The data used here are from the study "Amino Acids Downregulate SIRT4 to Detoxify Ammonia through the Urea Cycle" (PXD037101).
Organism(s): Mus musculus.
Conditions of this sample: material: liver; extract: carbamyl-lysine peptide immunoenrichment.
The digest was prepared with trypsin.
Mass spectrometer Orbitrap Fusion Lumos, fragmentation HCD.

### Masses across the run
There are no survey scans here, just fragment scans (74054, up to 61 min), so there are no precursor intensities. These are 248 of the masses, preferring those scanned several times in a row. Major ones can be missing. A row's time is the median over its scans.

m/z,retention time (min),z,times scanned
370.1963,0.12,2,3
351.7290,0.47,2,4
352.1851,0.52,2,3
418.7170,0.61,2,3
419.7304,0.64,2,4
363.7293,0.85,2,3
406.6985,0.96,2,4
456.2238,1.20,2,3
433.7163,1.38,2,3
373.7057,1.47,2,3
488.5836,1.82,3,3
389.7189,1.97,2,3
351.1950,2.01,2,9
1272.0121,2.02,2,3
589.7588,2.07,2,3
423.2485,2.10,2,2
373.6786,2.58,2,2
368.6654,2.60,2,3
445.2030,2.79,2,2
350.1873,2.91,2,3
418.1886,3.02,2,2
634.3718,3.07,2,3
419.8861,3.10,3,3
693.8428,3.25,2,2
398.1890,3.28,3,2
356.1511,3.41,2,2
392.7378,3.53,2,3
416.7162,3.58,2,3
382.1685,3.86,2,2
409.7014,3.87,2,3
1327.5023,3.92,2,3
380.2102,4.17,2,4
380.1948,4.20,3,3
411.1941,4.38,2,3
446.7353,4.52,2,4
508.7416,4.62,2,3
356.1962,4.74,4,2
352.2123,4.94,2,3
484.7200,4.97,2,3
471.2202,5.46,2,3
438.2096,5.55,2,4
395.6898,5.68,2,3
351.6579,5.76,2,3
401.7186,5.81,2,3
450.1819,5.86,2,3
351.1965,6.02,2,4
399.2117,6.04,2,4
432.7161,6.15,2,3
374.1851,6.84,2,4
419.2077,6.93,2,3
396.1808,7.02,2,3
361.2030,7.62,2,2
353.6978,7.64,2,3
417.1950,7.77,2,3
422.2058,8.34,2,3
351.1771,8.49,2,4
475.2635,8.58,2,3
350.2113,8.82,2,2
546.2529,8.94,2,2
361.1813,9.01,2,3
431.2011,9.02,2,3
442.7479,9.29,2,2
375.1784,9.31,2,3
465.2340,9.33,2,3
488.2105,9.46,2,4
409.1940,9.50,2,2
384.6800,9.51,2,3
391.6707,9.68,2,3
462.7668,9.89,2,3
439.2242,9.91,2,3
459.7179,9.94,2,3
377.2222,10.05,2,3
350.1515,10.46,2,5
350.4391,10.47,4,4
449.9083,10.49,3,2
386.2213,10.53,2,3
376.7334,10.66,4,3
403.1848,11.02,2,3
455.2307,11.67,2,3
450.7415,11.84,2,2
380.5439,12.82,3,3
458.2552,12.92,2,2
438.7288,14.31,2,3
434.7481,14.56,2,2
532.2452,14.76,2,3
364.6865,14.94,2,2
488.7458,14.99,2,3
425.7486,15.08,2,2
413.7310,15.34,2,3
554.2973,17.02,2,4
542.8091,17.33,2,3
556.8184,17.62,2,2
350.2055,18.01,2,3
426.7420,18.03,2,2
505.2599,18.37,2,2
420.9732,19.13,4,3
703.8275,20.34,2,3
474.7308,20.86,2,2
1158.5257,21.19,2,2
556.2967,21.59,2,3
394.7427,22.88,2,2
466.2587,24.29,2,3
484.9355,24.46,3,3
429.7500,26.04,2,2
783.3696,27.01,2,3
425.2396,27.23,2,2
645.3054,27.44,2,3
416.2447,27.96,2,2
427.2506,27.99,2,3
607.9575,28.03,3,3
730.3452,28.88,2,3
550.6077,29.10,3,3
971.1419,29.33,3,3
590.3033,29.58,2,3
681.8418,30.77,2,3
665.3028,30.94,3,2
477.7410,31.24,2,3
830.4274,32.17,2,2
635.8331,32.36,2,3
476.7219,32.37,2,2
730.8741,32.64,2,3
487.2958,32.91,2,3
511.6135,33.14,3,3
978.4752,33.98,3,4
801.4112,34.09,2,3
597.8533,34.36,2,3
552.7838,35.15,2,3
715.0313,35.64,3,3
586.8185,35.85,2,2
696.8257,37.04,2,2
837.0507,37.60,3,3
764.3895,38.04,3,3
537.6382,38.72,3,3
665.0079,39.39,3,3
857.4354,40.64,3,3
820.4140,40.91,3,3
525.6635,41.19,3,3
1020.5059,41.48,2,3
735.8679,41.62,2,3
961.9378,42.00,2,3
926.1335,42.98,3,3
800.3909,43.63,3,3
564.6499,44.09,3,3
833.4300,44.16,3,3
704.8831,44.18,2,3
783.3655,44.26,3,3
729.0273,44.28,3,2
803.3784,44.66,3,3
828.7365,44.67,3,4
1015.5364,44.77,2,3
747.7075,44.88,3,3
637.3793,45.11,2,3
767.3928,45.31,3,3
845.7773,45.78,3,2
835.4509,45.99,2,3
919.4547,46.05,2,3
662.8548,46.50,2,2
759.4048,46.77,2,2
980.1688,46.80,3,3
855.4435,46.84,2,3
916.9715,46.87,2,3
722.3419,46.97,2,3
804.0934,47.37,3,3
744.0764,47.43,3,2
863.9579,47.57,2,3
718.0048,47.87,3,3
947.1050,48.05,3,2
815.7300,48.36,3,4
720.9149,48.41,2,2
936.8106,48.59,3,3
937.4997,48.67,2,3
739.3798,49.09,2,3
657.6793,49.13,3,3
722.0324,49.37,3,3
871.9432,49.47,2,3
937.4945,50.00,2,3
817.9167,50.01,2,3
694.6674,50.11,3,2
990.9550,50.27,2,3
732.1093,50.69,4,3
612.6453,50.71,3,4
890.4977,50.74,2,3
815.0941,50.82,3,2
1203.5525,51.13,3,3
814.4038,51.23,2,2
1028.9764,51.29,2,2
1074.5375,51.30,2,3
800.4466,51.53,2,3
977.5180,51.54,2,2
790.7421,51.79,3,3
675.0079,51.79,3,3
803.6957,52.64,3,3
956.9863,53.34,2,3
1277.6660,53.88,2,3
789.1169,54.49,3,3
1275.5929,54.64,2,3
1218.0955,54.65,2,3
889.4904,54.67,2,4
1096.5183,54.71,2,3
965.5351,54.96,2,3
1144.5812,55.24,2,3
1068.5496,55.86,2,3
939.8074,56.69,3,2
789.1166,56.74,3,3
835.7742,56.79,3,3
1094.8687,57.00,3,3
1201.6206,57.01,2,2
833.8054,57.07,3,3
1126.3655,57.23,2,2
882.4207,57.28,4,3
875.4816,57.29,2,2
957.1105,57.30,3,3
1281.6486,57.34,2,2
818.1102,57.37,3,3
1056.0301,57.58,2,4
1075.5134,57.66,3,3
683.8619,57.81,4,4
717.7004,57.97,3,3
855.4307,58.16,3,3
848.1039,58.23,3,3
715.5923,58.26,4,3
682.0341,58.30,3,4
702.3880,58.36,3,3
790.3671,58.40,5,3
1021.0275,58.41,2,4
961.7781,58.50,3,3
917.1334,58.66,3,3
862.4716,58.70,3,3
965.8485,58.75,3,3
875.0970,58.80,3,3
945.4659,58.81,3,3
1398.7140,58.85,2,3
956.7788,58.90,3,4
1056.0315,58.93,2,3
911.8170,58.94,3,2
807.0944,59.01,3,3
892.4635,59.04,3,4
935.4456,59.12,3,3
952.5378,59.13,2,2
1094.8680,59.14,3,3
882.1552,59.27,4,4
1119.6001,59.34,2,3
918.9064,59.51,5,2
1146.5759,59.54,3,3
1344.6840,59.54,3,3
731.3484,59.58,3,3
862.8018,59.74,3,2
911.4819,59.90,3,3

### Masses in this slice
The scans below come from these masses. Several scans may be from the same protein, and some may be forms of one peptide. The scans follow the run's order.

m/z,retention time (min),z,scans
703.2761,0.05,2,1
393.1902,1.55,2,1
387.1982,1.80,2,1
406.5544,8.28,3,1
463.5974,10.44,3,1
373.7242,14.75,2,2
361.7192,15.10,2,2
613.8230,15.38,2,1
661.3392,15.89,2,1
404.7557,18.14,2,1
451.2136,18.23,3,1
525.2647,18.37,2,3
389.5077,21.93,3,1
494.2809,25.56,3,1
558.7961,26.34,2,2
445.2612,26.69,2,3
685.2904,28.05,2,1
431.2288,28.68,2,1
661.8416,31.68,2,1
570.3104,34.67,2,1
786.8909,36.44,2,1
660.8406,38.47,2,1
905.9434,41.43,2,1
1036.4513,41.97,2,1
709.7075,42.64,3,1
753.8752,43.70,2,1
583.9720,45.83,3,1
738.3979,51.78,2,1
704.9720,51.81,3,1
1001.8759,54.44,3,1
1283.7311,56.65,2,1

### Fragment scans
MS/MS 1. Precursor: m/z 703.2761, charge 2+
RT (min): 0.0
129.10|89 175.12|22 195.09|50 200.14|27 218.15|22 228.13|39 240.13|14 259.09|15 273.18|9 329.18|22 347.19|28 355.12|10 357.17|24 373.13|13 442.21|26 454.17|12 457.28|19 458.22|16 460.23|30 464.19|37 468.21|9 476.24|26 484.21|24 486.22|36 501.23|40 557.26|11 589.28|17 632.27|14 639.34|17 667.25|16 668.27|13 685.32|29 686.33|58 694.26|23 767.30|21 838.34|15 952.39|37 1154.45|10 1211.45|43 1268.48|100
What each peak is:
175.12 → y1 +R
464.19 → y3 +C(+57.02)E
767.30 → y6 +STD
838.34 → y7 +A
952.39 → y8 +N
1154.45 → y10 +SD
1211.45 → y11 +G
1268.48 → y12 +G
195.09 → b2 +HG
454.17 → b5 +GSD
355.12 → b8-NH3++
694.26 → parent-H2O++
Peptide call: HGGSDNASTDC(+57.02)ER
Reliability: 0.99
Protein: Nardilysin (Nrdc, Q8BHG1)

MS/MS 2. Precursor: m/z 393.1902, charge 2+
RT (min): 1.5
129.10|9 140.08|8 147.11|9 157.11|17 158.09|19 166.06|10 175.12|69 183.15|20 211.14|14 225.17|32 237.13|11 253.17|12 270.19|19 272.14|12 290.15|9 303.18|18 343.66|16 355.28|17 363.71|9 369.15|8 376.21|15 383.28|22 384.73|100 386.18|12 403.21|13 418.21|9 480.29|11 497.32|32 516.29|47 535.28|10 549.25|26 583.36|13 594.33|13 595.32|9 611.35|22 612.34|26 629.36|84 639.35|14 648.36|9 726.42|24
What each peak is:
175.12 → y1 +R
303.18 → y3 +GA
418.21 → y4 +D
549.25 → y5 +M
343.66 → y6++ +H
237.13 → b2 +VH
157.11 → y1-H2O
158.09 → y1-NH3
Peptide call: VHMDGAR
Reliability: 0.98
Protein: L-threonine aldolase (Tha1, Q6XPS7)

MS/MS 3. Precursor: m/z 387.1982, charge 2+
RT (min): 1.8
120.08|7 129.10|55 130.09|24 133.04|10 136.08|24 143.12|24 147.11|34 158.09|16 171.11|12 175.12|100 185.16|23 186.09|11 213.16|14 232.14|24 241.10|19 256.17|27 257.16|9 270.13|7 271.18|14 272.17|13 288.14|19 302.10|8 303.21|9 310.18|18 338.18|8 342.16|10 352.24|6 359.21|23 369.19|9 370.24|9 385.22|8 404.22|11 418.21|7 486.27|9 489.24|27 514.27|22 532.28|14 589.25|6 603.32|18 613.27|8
What each peak is:
175.12 → y1 +R
232.14 → y2 +G
418.21 → y4 +AD
489.24 → y5 +A
186.09 → b3 +GGA
338.18 → b5-H2O
158.09 → a3
Peptide call: GGAVAADGR
Reliability: 0.98
Protein: Segment polarity protein dishevelled homolog DVL-2 (Dvl2, Q60838) (or a close relative)

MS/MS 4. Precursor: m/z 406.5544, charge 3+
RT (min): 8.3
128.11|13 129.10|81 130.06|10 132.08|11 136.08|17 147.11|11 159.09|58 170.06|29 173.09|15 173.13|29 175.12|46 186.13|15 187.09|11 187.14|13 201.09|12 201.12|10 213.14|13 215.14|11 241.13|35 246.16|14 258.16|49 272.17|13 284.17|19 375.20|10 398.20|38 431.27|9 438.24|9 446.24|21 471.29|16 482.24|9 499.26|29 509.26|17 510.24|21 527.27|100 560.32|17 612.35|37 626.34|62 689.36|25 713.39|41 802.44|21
What each peak is:
175.12 → y1 +R
431.27 → y3 +QK
560.32 → y4 +E
689.36 → y5 +E
802.44 → y6 +L
398.20 → b4-H2O
Peptide call: SKAELEEQKR
Reliability: 0.99
Protein: Cingulin (Cgn, P59242)

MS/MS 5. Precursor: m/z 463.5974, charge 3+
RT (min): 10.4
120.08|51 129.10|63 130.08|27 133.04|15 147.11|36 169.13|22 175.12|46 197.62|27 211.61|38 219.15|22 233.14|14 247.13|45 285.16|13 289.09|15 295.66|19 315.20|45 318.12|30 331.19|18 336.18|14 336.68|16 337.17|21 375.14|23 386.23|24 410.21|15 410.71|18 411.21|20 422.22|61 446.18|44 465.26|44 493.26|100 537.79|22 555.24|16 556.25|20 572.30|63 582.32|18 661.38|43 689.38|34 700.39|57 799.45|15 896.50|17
What each peak is:
147.11 → y1 +K
315.20 → y3 +PA
572.30 → y6 +GEA
700.39 → y7 +K
799.45 → y8 +V
285.16 → b2 +RQ
422.22 → b3 +H
211.61 → b3++
493.26 → b4 +A
247.13 → b4++
295.66 → b5++ +P
689.38 → b6 +V
537.79 → b10++
129.10 → y1-H2O
130.08 → y1-NH3
336.68 → b6-NH3++
465.26 → a4
582.32 → PVKGEA internal
Peptide call: RQHAPVKGEAPAK
Reliability: 0.99
Protein: Nucleotide sugar transporter SLC35D1 (Slc35d1, A2AKQ0)

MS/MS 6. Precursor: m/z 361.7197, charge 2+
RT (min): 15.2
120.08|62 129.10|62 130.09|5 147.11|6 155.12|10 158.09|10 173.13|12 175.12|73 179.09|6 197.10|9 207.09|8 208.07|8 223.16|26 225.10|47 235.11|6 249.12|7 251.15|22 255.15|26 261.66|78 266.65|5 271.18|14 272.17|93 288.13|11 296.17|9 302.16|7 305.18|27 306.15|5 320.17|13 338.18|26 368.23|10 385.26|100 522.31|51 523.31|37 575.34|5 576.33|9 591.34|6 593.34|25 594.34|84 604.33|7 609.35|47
What each peak is:
147.11 → y1 +K
594.34 → y6
576.33 → b6
129.10 → y1-H2O
130.09 → y1-NH3
251.15 → b5-H2O++
Peptide call: KGVHPGK
Reliability: 0.60
Close rivals: HPGKGVK 0.10
Another sequence also explains some of the peaks.
Protein: Uveal autoantigen with coiled-coil domains and ankyrin repeats (Uaca, Q8CGB3), if the peptide is right

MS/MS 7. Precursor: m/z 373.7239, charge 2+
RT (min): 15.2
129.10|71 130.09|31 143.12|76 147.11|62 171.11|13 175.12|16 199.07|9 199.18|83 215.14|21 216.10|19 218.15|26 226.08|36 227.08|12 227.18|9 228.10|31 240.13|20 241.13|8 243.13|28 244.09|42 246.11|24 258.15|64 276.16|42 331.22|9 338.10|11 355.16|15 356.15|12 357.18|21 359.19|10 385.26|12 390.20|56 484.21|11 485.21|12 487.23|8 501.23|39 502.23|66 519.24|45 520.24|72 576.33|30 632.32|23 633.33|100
What each peak is:
147.11 → y1 +K
218.15 → y2 +A
576.33 → y6
171.11 → b2 +AV
258.15 → b3 +S
129.10 → y1-H2O
130.09 → y1-NH3
240.13 → b3-H2O
143.12 → a2
228.10 → SSA-H2O internal
246.11 → SSA internal
359.19 → SSAI internal
Peptide call: AVSSAIAK
Reliability: 0.95
Protein: Talin-1 (Tln1, P26039)

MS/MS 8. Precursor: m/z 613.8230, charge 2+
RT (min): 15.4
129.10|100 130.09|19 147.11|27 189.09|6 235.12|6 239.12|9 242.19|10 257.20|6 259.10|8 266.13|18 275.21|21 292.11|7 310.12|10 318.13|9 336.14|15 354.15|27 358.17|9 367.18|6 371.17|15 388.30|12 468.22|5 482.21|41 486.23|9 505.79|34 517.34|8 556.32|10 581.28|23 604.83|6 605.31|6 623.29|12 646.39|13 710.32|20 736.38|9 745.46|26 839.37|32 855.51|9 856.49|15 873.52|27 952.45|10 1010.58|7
What each peak is:
147.11 → y1 +K
275.21 → y2 +K
388.30 → y3 +L
517.34 → y4 +E
646.39 → y5 +E
745.46 → y6 +V
873.52 → y7 +Q
1010.58 → y8 +H
505.79 → y8++
556.32 → y9++ +T
354.15 → b3 +DTH
482.21 → b4 +Q
581.28 → b5 +V
710.32 → b6 +E
839.37 → b7 +E
952.45 → b8 +L
129.10 → y1-H2O
130.09 → y1-NH3
257.20 → y2-H2O
855.51 → y7-H2O
856.49 → y7-NH3
336.14 → b3-H2O
468.22 → b8-NH3++
189.09 → a2
604.83 → parent-H2O++
239.12 → TH internal
242.19 → LK internal
259.10 → EE internal
266.13 → HQ internal
358.17 → VEE internal
367.18 → THQ internal
486.23 → QVEE internal
Peptide call: DTHQVEELKK
Reliability: 0.99
Protein: Cingulin (Cgn, P59242)

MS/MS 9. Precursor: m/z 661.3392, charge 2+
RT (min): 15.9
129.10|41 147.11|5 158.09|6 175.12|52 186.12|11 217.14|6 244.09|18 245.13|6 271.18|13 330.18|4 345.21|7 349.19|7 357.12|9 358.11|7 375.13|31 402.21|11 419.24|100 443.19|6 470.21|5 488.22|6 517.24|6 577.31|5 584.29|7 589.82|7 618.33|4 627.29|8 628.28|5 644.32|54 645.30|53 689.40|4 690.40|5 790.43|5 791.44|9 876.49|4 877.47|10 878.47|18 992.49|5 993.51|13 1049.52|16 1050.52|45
What each peak is:
175.12 → y1 +R
349.19 → y3 +SS
689.40 → y6 +LQV
790.43 → y7 +T
877.47 → y8 +S
992.49 → y9 +D
1049.52 → y10 +G
330.18 → b4
158.09 → y1-NH3
Peptide call: SGKGDSTLQVSSR
Reliability: 0.99
Protein: Protein LYRIC (Mtdh, Q80WJ7)

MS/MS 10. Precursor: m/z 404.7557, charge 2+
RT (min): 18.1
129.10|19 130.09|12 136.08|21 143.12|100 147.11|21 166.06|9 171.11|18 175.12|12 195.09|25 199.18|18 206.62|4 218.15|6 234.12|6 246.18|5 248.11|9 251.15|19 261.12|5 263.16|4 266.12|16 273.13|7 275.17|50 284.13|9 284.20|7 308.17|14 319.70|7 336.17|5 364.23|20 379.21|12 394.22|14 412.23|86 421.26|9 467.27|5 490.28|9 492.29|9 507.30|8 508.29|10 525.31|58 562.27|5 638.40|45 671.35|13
What each peak is:
147.11 → y1 +K
218.15 → y2 +A
275.17 → y3 +G
412.23 → y4 +H
206.62 → y4++
525.31 → y5 +I
263.16 → y5++
638.40 → y6 +I
319.70 → y6++
171.11 → b2 +GL
284.20 → b3 +I
129.10 → y1-H2O
130.09 → y1-NH3
394.22 → y4-H2O
508.29 → y5-NH3
143.12 → a2
195.09 → HG internal
251.15 → IH internal
266.12 → HGA internal
308.17 → IHG internal
364.23 → IIH internal
379.21 → IHGA internal
421.26 → IIHG internal
Peptide call: GLIIHGAK
Reliability: 0.99
Protein: Ethylmalonyl-CoA decarboxylase (Echdc1, Q9D9V3)

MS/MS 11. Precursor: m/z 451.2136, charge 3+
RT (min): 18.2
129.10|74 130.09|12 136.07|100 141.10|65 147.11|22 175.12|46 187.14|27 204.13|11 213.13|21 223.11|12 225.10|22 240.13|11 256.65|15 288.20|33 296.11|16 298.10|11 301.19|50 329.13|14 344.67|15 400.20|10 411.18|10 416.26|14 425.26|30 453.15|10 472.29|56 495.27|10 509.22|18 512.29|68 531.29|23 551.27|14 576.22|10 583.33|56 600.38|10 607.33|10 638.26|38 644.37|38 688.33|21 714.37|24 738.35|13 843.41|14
What each peak is:
175.12 → y1 +R
288.20 → y2 +L
425.26 → y3 +H
213.13 → y3++
512.29 → y4 +S
256.65 → y4++
583.33 → y5 +A
714.37 → y6 +M
843.41 → y7 +E
509.22 → b3 +K(+57.02)C(+57.02)Y
638.26 → b4 +E
495.27 → y4-NH3
329.13 → b2-NH3
225.10 → SH internal
453.15 → C(+57.02)YE internal
136.07 → immonium Y
Peptide call: K(+57.02)C(+57.02)YEMASHLR
Reliability: 0.65
Close rivals: (+57.02)-KC(+57.02)YEMASHLR 0.10
Same sequence; the site is what is uncertain.
Protein: Profilin-1 (Pfn1, P62962), if the peptide is right

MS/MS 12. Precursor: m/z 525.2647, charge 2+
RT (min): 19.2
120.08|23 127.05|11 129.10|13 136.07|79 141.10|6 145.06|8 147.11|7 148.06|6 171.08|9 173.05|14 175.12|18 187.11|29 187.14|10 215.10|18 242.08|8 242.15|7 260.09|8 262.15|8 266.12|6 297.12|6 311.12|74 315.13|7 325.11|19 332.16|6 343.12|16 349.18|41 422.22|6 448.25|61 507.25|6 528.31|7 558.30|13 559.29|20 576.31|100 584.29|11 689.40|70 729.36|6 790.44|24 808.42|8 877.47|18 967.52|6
Against scan 9, the neutral mass is about 272.15 Da lighter. Recurring here: scan 9's y1, y3, y6, y7 and y8.
What each peak is:
175.12 → y1 +R
262.15 → y2 +S
349.18 → y3 +S
448.25 → y4 +V
576.31 → y5 +Q
689.40 → y6 +L
790.44 → y7 +T
877.47 → y8 +S
173.05 → b2 +GD
260.09 → b3 +S
332.16 → y3-NH3
558.30 → y5-H2O
559.29 → y5-NH3
242.08 → b3-H2O
343.12 → b4-H2O
145.06 → a2
187.11 → VS internal
242.15 → LQ internal
Peptide call: GDSTLQVSSR
Reliability: 0.99
Protein: Protein LYRIC (Mtdh, Q80WJ7)

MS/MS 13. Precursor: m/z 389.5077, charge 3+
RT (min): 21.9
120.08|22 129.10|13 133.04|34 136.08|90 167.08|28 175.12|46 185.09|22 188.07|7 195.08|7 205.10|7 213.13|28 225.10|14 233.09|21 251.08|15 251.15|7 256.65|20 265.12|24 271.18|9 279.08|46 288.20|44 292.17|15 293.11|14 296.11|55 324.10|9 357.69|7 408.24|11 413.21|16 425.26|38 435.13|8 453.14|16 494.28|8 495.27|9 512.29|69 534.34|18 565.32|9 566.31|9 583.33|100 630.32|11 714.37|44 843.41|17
What each peak is:
175.12 → y1 +R
288.20 → y2 +L
425.26 → y3 +H
213.13 → y3++
512.29 → y4 +S
256.65 → y4++
583.33 → y5 +A
292.17 → y5++
714.37 → y6 +M
357.69 → y6++
843.41 → y7 +E
324.10 → b2 +C(+57.02)Y
453.14 → b3 +E
271.18 → y2-NH3
408.24 → y3-NH3
494.28 → y4-H2O
495.27 → y4-NH3
565.32 → y5-H2O
566.31 → y5-NH3
413.21 → y7-H2O++
435.13 → b3-H2O
133.04 → a1
296.11 → a2
225.10 → SH internal
251.15 → HL internal
265.12 → YE-CO internal
293.11 → YE internal
136.08 → immonium Y
Peptide call: C(+57.02)YEMASHLR
Reliability: 0.99
Protein: Profilin-1 (Pfn1, P62962)

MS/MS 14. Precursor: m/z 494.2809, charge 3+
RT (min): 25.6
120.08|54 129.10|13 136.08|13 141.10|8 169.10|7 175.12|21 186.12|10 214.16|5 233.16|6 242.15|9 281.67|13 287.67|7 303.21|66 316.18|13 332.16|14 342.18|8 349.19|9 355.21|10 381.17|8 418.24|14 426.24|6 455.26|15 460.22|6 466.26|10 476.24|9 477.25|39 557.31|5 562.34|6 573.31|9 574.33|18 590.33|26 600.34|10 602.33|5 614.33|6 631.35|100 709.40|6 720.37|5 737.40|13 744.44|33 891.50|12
What each peak is:
175.12 → y1 +R
303.21 → y2 +K
418.24 → y3 +D
574.33 → y5 +GV
287.67 → y5++
631.35 → y6 +G
316.18 → y6++
744.44 → y7 +L
891.50 → y8 +F
349.19 → b2 +YK(+57.02)
477.25 → b3 +Q
590.33 → b4 +I
737.40 → b5 +F
557.31 → y5-NH3
614.33 → y6-NH3
332.16 → b2-NH3
460.22 → b3-NH3
573.31 → b4-NH3
720.37 → b5-NH3
562.34 → a4
709.40 → a5
214.16 → QI-CO internal
242.15 → QI internal
120.08 → immonium F
136.08 → immonium Y
Peptide call: YK(+57.02)QIFLGGVDKR
Reliability: 0.45
Close rivals: (+57.02)-YKQIFLGGVDKR 0.25
Same sequence; the site is what is uncertain.
Protein: ADP/ATP translocase 2 (Slc25a5, P51881), if the peptide is right

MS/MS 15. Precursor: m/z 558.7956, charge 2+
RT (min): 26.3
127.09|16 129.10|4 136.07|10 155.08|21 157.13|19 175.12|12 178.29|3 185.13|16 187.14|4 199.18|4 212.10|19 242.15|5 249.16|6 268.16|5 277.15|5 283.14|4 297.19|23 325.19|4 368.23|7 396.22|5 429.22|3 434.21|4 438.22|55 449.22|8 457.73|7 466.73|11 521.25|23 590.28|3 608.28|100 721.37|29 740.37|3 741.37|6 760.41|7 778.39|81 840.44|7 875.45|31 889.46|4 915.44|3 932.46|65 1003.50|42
What each peak is:
175.12 → y1 +R
521.25 → y4 +SC(+57.02)V
608.28 → y5 +S
721.37 → y6 +L
778.39 → y7 +G
875.45 → y8 +P
438.22 → y8++
932.46 → y9 +G
466.73 → y9++
1003.50 → y10 +A
185.13 → b2 +IA
242.15 → b3 +G
396.22 → b5 +PG
590.28 → y5-H2O
429.22 → y8-H2O++
915.44 → y9-NH3
457.73 → y9-H2O++
157.13 → a2
368.23 → a5
127.09 → GP-CO internal
155.08 → GP internal
212.10 → GPG internal
268.16 → PGL internal
283.14 → AGPG internal
325.19 → GPGL internal
Peptide call: IAGPGLSSC(+57.02)VR
Reliability: 0.99
Protein: Filamin-B (Flnb, Q80X90)

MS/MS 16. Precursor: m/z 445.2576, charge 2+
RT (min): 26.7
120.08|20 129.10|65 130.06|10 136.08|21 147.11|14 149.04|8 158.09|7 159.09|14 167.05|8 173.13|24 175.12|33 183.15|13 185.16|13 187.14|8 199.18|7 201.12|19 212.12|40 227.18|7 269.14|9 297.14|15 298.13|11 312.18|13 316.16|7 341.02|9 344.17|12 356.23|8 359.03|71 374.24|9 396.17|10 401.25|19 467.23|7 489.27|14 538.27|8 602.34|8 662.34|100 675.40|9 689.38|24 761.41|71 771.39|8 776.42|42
What each peak is:
175.12 → y1 +R
662.34 → y5
761.41 → y6 +V
158.09 → y1-NH3
344.17 → y2-NH3
159.09 → immonium W
Peptide call: KVGMLWR
Reliability: 0.95
Protein: Eukaryotic translation initiation factor 4 gamma 1 (Eif4g1, Q6NZJ6)

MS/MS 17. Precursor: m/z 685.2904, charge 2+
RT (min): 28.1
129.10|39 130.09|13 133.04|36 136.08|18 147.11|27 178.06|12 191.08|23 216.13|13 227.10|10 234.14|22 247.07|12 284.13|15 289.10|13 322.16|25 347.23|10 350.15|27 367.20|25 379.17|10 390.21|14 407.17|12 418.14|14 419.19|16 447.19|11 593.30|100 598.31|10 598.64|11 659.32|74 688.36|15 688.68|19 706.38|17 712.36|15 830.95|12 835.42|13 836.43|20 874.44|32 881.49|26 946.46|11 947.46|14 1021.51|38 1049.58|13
What each peak is:
147.11 → y1 +K
367.20 → y3 +GY
593.30 → y5 +PE
706.38 → y6 +I
835.42 → y7 +E
247.07 → b2 +MD
129.10 → y1-H2O
130.09 → y1-NH3
688.36 → y6-H2O
946.46 → y8-NH3
284.13 → PEG internal
418.14 → C(+57.02)QE internal
447.19 → PEGY internal
133.04 → immonium C(cam)
136.08 → immonium Y
Peptide call: MDC(+57.02)QEIPEGYK
Reliability: 0.99
Protein: Filamin-B (Flnb, Q80X90)

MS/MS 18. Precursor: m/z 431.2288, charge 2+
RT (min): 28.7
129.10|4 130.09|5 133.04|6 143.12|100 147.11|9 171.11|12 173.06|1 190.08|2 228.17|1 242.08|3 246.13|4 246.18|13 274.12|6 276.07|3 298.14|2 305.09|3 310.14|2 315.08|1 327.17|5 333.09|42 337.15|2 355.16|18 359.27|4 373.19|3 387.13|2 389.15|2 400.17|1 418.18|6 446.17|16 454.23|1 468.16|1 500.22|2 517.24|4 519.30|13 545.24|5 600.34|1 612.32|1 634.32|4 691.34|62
What each peak is:
147.11 → y1 +K
246.18 → y2 +V
359.27 → y3 +L
519.30 → y4 +C(+57.02)
634.32 → y5 +D
691.34 → y6 +G
171.11 → b2 +GL
129.10 → y1-H2O
130.09 → y1-NH3
228.17 → y2-H2O
143.12 → a2
173.06 → GD internal
246.13 → C(+57.02)L-CO internal
274.12 → C(+57.02)L internal
276.07 → DC(+57.02) internal
333.09 → GDC(+57.02) internal
373.19 → C(+57.02)LV internal
389.15 → DC(+57.02)L internal
446.17 → LGDC(+57.02) internal
133.04 → immonium C(cam)
Peptide call: GLGDC(+57.02)LVK
Reliability: 0.99
Protein: ADP/ATP translocase 2 (Slc25a5, P51881)

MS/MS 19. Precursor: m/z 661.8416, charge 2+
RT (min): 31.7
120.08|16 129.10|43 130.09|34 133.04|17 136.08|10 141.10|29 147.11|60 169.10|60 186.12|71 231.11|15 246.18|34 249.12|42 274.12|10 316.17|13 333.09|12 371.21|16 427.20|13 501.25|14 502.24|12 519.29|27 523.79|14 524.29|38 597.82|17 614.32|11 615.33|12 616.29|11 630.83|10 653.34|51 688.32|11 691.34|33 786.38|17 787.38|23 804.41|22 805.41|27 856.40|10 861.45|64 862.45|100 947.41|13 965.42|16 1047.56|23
Relative to scan 18, the neutral mass is about 461.23 Da heavier. Recurring here: scan 18's y1, y2, y4 and y6.
What each peak is:
147.11 → y1 +K
246.18 → y2 +V
519.29 → y4 +C(+57.02)L
691.34 → y6 +GD
861.45 → y8 +GL
523.79 → y9++ +K(+57.02)
129.10 → y1-H2O
130.09 → y1-NH3
501.25 → b4-H2O
614.32 → b5-H2O
786.38 → b7-H2O
249.12 → a2
653.34 → parent-NH3++
274.12 → C(+57.02)L internal
333.09 → GDC(+57.02) internal
120.08 → immonium F
133.04 → immonium C(cam)
Peptide call: EFK(+57.02)GLGDC(+57.02)LVK
Reliability: 0.75
Protein: ADP/ATP translocase 2 (Slc25a5, P51881), if the peptide is right

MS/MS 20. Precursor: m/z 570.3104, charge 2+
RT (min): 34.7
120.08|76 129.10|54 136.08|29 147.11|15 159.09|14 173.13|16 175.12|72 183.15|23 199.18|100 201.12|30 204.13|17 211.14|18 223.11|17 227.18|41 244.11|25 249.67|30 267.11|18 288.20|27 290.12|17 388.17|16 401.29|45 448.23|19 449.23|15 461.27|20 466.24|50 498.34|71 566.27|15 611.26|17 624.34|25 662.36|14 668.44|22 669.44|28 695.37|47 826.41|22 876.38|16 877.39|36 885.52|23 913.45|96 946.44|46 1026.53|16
What each peak is:
147.11 → y1 +K
204.13 → y2 +G
461.27 → y5 +SAV
624.34 → y6 +Y
695.37 → y7 +A
826.41 → y8 +M
913.45 → y9 +S
1026.53 → y10 +L
227.18 → b2 +LL
129.10 → y1-H2O
199.18 → a2
290.12 → SMA internal
136.08 → immonium Y
Peptide call: LLSMAYSAVGK
Reliability: 0.99
Protein: Proteasome adapter and scaffold protein ECM29 (Ecpas, Q6PDI5)

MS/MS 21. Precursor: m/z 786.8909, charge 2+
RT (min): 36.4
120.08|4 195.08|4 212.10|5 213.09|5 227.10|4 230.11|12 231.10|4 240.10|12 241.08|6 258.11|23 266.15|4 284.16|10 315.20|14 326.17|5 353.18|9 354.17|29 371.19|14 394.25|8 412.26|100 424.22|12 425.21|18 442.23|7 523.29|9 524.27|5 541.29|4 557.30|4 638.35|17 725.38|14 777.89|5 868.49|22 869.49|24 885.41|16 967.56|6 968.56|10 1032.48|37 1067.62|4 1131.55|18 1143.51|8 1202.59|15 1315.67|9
What each peak is:
315.20 → y3 +PAK
412.26 → y4 +P
638.35 → y6 +PE
725.38 → y7 +S
885.41 → y8 +C(+57.02)
1131.55 → y10 +VF
1202.59 → y11 +A
1315.67 → y12 +L
258.11 → b2 +QE
371.19 → b3 +L
442.23 → b4 +A
541.29 → b5 +V
1032.48 → b9
394.25 → y4-H2O
240.10 → b2-H2O
241.08 → b2-NH3
353.18 → b3-H2O
354.17 → b3-NH3
424.22 → b4-H2O
425.21 → b4-NH3
523.29 → b5-H2O
524.27 → b5-NH3
1143.51 → b10-H2O
230.11 → a2
777.89 → parent-H2O++
227.10 → PE internal
266.15 → PPA internal
120.08 → immonium F
Peptide call: QELAVFC(+57.02)SPEPPAK
Reliability: 0.99
Protein: Talin-1 (Tln1, P26039)

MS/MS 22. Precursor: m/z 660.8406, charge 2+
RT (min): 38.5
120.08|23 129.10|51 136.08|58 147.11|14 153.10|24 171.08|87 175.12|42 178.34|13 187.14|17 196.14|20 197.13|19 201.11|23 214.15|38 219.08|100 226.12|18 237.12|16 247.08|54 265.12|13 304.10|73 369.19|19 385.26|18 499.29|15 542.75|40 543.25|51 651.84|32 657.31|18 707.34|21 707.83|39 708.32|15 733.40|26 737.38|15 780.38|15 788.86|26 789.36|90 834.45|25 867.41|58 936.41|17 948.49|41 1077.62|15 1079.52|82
What each peak is:
175.12 → y1 +R
385.26 → y3 +PL
499.29 → y4 +N
733.40 → y6 +SF
834.45 → y7 +T
948.49 → y8 +N
1079.52 → y9 +M
936.41 → b8
657.31 → b6-H2O
214.15 → a2
651.84 → parent-H2O++
120.08 → immonium F
Peptide call: QIMNTSFNPLR
Reliability: 0.99
Protein: Lipase maturation factor 1 (Lmf1, Q3U3R4)

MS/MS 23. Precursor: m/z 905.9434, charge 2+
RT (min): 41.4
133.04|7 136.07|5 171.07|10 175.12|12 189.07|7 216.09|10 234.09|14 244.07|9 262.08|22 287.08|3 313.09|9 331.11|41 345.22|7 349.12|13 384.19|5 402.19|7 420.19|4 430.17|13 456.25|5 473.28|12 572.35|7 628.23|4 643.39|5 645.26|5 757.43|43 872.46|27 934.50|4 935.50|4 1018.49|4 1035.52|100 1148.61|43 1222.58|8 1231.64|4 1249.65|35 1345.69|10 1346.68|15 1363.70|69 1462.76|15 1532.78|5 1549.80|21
What each peak is:
175.12 → y1 +R
345.22 → y3 +GL
473.28 → y4 +Q
572.35 → y5 +V
643.39 → y6 +A
757.43 → y7 +N
872.46 → y8 +D
1035.52 → y9 +Y
1148.61 → y10 +I
1249.65 → y11 +T
1363.70 → y12 +N
1462.76 → y13 +V
1549.80 → y14 +S
262.08 → b2 +C(+57.02)T
349.12 → b3 +S
456.25 → y4-NH3
1018.49 → y9-NH3
1231.64 → y11-H2O
1345.69 → y12-H2O
1346.68 → y12-NH3
1532.78 → y14-NH3
244.07 → b2-H2O
331.11 → b3-H2O
430.17 → b4-H2O
645.26 → b6-H2O
133.04 → a1
234.09 → a2
136.07 → immonium Y
Peptide call: C(+57.02)TSVNTIYDNAVQGLR
Reliability: 0.99
Protein: Leucine-rich repeat-containing protein 59 (Lrrc59, Q922Q8)

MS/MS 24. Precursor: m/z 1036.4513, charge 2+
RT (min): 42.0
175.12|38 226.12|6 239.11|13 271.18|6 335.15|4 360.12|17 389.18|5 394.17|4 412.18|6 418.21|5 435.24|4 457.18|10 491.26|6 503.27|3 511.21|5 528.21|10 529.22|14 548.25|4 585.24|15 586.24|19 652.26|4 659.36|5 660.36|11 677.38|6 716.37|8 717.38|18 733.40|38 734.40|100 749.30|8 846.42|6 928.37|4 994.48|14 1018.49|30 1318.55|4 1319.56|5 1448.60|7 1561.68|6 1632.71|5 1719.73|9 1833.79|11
What each peak is:
175.12 → y1 +R
335.15 → y2 +C(+57.02)
652.26 → y5 +GME
928.37 → y7 +FE
1319.56 → y10 +YN(+0.98)I
1448.60 → y11 +E
1561.68 → y12 +L
1632.71 → y13 +A
1719.73 → y14 +S
1833.79 → y15 +N
239.11 → b2 +TH
Peptide call: THNSALEYN(+0.98)IFEGMEC(+57.02)R
Reliability: 0.90
Protein: Dihydropyrimidinase-related protein 2 (Dpysl2, O08553)

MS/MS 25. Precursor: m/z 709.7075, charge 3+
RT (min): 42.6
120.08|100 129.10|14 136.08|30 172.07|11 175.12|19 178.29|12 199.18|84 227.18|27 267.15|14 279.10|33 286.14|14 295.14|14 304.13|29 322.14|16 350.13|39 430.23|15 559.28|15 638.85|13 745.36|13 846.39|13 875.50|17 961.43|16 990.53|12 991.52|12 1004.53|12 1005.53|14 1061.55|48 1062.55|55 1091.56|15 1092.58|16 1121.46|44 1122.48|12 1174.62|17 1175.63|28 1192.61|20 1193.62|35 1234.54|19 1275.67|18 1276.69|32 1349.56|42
What each peak is:
175.12 → y1 +R
1004.53 → y8
1061.55 → y9 +G
1174.62 → y10 +L
1275.67 → y11 +T
322.14 → b3 +SSF
304.13 → b3-H2O
120.08 → immonium F
1005.53 → y8 iso1
1062.55 → y9 iso1
Peptide call: SSFFVNGLTLGGQK(+57.02)C(+57.02)SVIR
Reliability: 0.35
Protein: Profilin-1 (Pfn1, P62962), if the peptide is right

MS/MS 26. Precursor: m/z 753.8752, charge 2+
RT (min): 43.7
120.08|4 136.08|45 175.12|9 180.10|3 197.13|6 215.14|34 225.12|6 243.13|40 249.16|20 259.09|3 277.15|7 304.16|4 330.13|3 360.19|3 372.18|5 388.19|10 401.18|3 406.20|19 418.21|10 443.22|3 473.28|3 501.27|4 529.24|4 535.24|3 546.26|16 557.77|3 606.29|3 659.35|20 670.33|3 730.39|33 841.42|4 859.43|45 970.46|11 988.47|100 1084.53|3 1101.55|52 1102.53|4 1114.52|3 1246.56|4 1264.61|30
What each peak is:
175.12 → y1 +R
304.16 → y2 +E
418.21 → y3 +N
546.26 → y4 +Q
659.35 → y5 +L
730.39 → y6 +A
859.43 → y7 +E
988.47 → y8 +E
1101.55 → y9 +I
1264.61 → y10 +Y
243.13 → b2 +EL
406.20 → b3 +Y
401.18 → y3-NH3
529.24 → y4-NH3
841.42 → y7-H2O
970.46 → y8-H2O
1084.53 → y9-NH3
225.12 → b2-H2O
388.19 → b3-H2O
501.27 → b4-H2O
215.14 → a2
249.16 → LY-CO internal
259.09 → EE internal
277.15 → LY internal
330.13 → EEA internal
372.18 → IEE internal
443.22 → IEEA internal
535.24 → YIEE internal
136.08 → immonium Y
Peptide call: ELYIEEALQNER
Reliability: 0.99
Protein: Ethylmalonyl-CoA decarboxylase (Echdc1, Q9D9V3)

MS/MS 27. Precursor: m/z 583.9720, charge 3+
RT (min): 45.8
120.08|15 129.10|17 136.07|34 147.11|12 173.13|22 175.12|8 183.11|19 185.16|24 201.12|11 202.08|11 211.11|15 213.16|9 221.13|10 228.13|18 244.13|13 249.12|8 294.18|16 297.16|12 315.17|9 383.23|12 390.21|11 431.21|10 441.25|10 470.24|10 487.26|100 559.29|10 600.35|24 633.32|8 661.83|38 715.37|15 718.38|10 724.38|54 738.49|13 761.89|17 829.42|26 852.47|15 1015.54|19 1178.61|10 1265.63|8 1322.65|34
What each peak is:
147.11 → y1 +K
294.18 → y2 +F
441.25 → y3 +F
221.13 → y3++
724.38 → y5 +PW
852.47 → y6 +K
1015.54 → y7 +Y
1178.61 → y8 +Y
1265.63 → y9 +S
633.32 → y9++
1322.65 → y10 +G
661.83 → y10++
718.38 → y11++ +I
761.89 → y12++ +S
228.13 → b2 +LN
315.17 → b3 +S
129.10 → y1-H2O
211.11 → b2-NH3
297.16 → b3-H2O
173.13 → SI-CO internal
183.11 → SI-H2O internal
201.12 → SI internal
202.08 → NS internal
431.21 → PWF internal
120.08 → immonium F
136.07 → immonium Y
Peptide call: LNSIGSYYKPWFFK
Reliability: 0.99
Protein: Delta(24)-sterol reductase (Dhcr24, Q8VCH6)

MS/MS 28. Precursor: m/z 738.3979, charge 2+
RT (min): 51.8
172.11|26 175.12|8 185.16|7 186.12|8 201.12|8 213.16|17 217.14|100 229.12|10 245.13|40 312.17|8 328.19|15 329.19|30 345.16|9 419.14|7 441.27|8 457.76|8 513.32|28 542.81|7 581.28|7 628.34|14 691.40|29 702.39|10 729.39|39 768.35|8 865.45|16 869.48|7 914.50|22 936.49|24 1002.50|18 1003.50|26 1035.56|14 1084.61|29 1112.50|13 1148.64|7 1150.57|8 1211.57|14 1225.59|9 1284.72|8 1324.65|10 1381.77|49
What each peak is: none made
Peptide call: no peptide assigned

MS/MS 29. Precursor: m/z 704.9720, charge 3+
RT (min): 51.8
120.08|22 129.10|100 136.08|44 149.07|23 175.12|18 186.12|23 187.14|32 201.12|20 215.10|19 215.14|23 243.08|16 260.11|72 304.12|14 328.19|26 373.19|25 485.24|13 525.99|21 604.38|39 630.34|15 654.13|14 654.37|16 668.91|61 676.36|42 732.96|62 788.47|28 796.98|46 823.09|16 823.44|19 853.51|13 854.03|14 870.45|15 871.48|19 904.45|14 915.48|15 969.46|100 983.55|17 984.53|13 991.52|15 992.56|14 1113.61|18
What each peak is: none made
Peptide call: no reliable match

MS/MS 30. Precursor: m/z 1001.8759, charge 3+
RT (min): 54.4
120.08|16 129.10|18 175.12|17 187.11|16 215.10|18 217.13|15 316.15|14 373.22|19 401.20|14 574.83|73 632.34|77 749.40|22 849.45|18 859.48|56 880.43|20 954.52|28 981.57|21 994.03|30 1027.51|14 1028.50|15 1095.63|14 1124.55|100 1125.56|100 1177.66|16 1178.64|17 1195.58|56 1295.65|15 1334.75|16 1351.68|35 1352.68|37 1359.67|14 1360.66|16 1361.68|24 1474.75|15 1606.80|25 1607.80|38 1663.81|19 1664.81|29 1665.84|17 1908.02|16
What each peak is:
175.12 → y1 +R
749.40 → y6
880.43 → y7 +M
1027.51 → y8 +F
1124.55 → y9 +P
1195.58 → y10 +A
1351.68 → y12 +GV
1606.80 → y15 +PGT
1663.81 → y16 +G
981.57 → b9
120.08 → immonium F
1125.56 → y9 iso1
1352.68 → y12 iso1
1607.80 → y15 iso1
1664.81 → y16 iso1
Peptide call: LPFKPTTPVIM(+15.99)VGPGTGVAPFMGFIQER
Reliability: 0.90
Protein: NADPH--cytochrome P450 reductase (Por, P37040)

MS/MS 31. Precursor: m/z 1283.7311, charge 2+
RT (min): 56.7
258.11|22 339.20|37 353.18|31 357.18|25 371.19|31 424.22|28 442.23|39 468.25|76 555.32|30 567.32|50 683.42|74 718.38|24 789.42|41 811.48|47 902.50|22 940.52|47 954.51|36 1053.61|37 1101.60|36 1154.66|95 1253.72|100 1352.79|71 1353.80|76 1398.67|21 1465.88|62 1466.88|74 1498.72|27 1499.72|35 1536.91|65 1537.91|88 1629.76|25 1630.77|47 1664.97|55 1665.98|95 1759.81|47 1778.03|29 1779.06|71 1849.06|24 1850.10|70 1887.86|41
What each peak is:
683.42 → y6
811.48 → y7 +Q
940.52 → y8 +E
1053.61 → y9 +L
1154.66 → y10 +T
1253.72 → y11 +V
1352.79 → y12 +V
1465.88 → y13 +L
1536.91 → y14 +A
1664.97 → y15 +Q
371.19 → b3 +ELQ
442.23 → b4 +A
555.32 → b5 +L
718.38 → b6 +Y
789.42 → b7 +A
902.50 → b8 +L
1101.60 → b10 +QA
353.18 → b3-H2O
424.22 → b4-H2O
258.11 → EQ internal
468.25 → LEQP internal
1353.80 → y12 iso1
1466.88 → y13 iso1
1537.91 → y14 iso1
1665.98 → y15 iso1
Peptide call: ELQALYALQALVVTLEQPANLLR
Reliability: 0.99
Protein: Eukaryotic translation initiation factor 4 gamma 1 (Eif4g1, Q6NZJ6)

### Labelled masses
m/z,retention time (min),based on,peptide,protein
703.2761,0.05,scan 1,HGGSDNASTDC(+57.02)ER,Nrdc
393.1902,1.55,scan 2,VHMDGAR,Tha1
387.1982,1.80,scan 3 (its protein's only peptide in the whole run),GGAVAADGR,Dvl2 (or a close relative) (rests on one peptide)
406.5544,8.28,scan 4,SKAELEEQKR,Cgn
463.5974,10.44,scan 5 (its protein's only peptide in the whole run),RQHAPVKGEAPAK,Slc35d1 (rests on one peptide)
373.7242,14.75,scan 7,AVSSAIAK,Tln1
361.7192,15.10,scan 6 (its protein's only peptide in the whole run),KGVHPGK (uncertain),"Uaca, if the peptide is right (rests on one peptide)"
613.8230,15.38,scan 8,DTHQVEELKK,Cgn
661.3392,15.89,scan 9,SGKGDSTLQVSSR,Mtdh
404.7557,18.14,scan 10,GLIIHGAK,Echdc1
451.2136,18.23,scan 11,K(+57.02)C(+57.02)YEMASHLR (uncertain),"Pfn1, if the peptide is right"
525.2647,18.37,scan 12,GDSTLQVSSR,Mtdh
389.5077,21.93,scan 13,C(+57.02)YEMASHLR,Pfn1
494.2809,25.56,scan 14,YK(+57.02)QIFLGGVDKR (only a guess),"Slc25a5, if the peptide is right"
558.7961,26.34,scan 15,IAGPGLSSC(+57.02)VR,Flnb
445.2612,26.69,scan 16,KVGMLWR,Eif4g1
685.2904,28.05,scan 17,MDC(+57.02)QEIPEGYK,Flnb
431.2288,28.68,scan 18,GLGDC(+57.02)LVK,Slc25a5
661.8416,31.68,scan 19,EFK(+57.02)GLGDC(+57.02)LVK (uncertain),"Slc25a5, if the peptide is right"
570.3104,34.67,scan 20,LLSMAYSAVGK,Ecpas
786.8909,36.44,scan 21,QELAVFC(+57.02)SPEPPAK,Tln1
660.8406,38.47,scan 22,QIMNTSFNPLR,Lmf1
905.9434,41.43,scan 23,C(+57.02)TSVNTIYDNAVQGLR,Lrrc59
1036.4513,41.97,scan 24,THNSALEYN(+0.98)IFEGMEC(+57.02)R,Dpysl2
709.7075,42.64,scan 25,SSFFVNGLTLGGQK(+57.02)C(+57.02)SVIR (only a guess),"Pfn1, if the peptide is right"
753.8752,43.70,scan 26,ELYIEEALQNER,Echdc1
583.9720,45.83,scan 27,LNSIGSYYKPWFFK,Dhcr24
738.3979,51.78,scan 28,unknown,-
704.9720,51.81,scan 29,unknown,-
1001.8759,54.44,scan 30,LPFKPTTPVIM(+15.99)VGPGTGVAPFMGFIQER,Por
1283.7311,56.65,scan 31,ELQALYALQALVVTLEQPANLLR,Eif4g1

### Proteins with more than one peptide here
- Scans 4 and 8: 2 peptides of Cingulin (Cgn, P59242). These scans cover residues 611-620 and 824-833 of its 1191 residues.
- Scans 7 and 21: 2 peptides of Talin-1 (Tln1, P26039). These scans cover residues 1097-1104 and 2155-2168 of its 2541 residues.
- Scans 9 and 12: 2 peptides of Protein LYRIC (Mtdh, Q80WJ7). These scans cover residues 261-273 of its 579 residues.
- Scans 10 and 26: 2 peptides of Ethylmalonyl-CoA decarboxylase (Echdc1, Q9D9V3). These scans cover residues 116-123 and 287-298 of its 322 residues.
- Scans 15 and 17: 2 peptides of Filamin-B (Flnb, Q80X90). These scans cover residues 1426-1436 and 2429-2439 of its 2602 residues.
- Scans 16 and 31: 2 peptides of Eukaryotic translation initiation factor 4 gamma 1 (Eif4g1, Q6NZJ6). These scans cover residues 1391-1397 and 1521-1543 of its 1600 residues.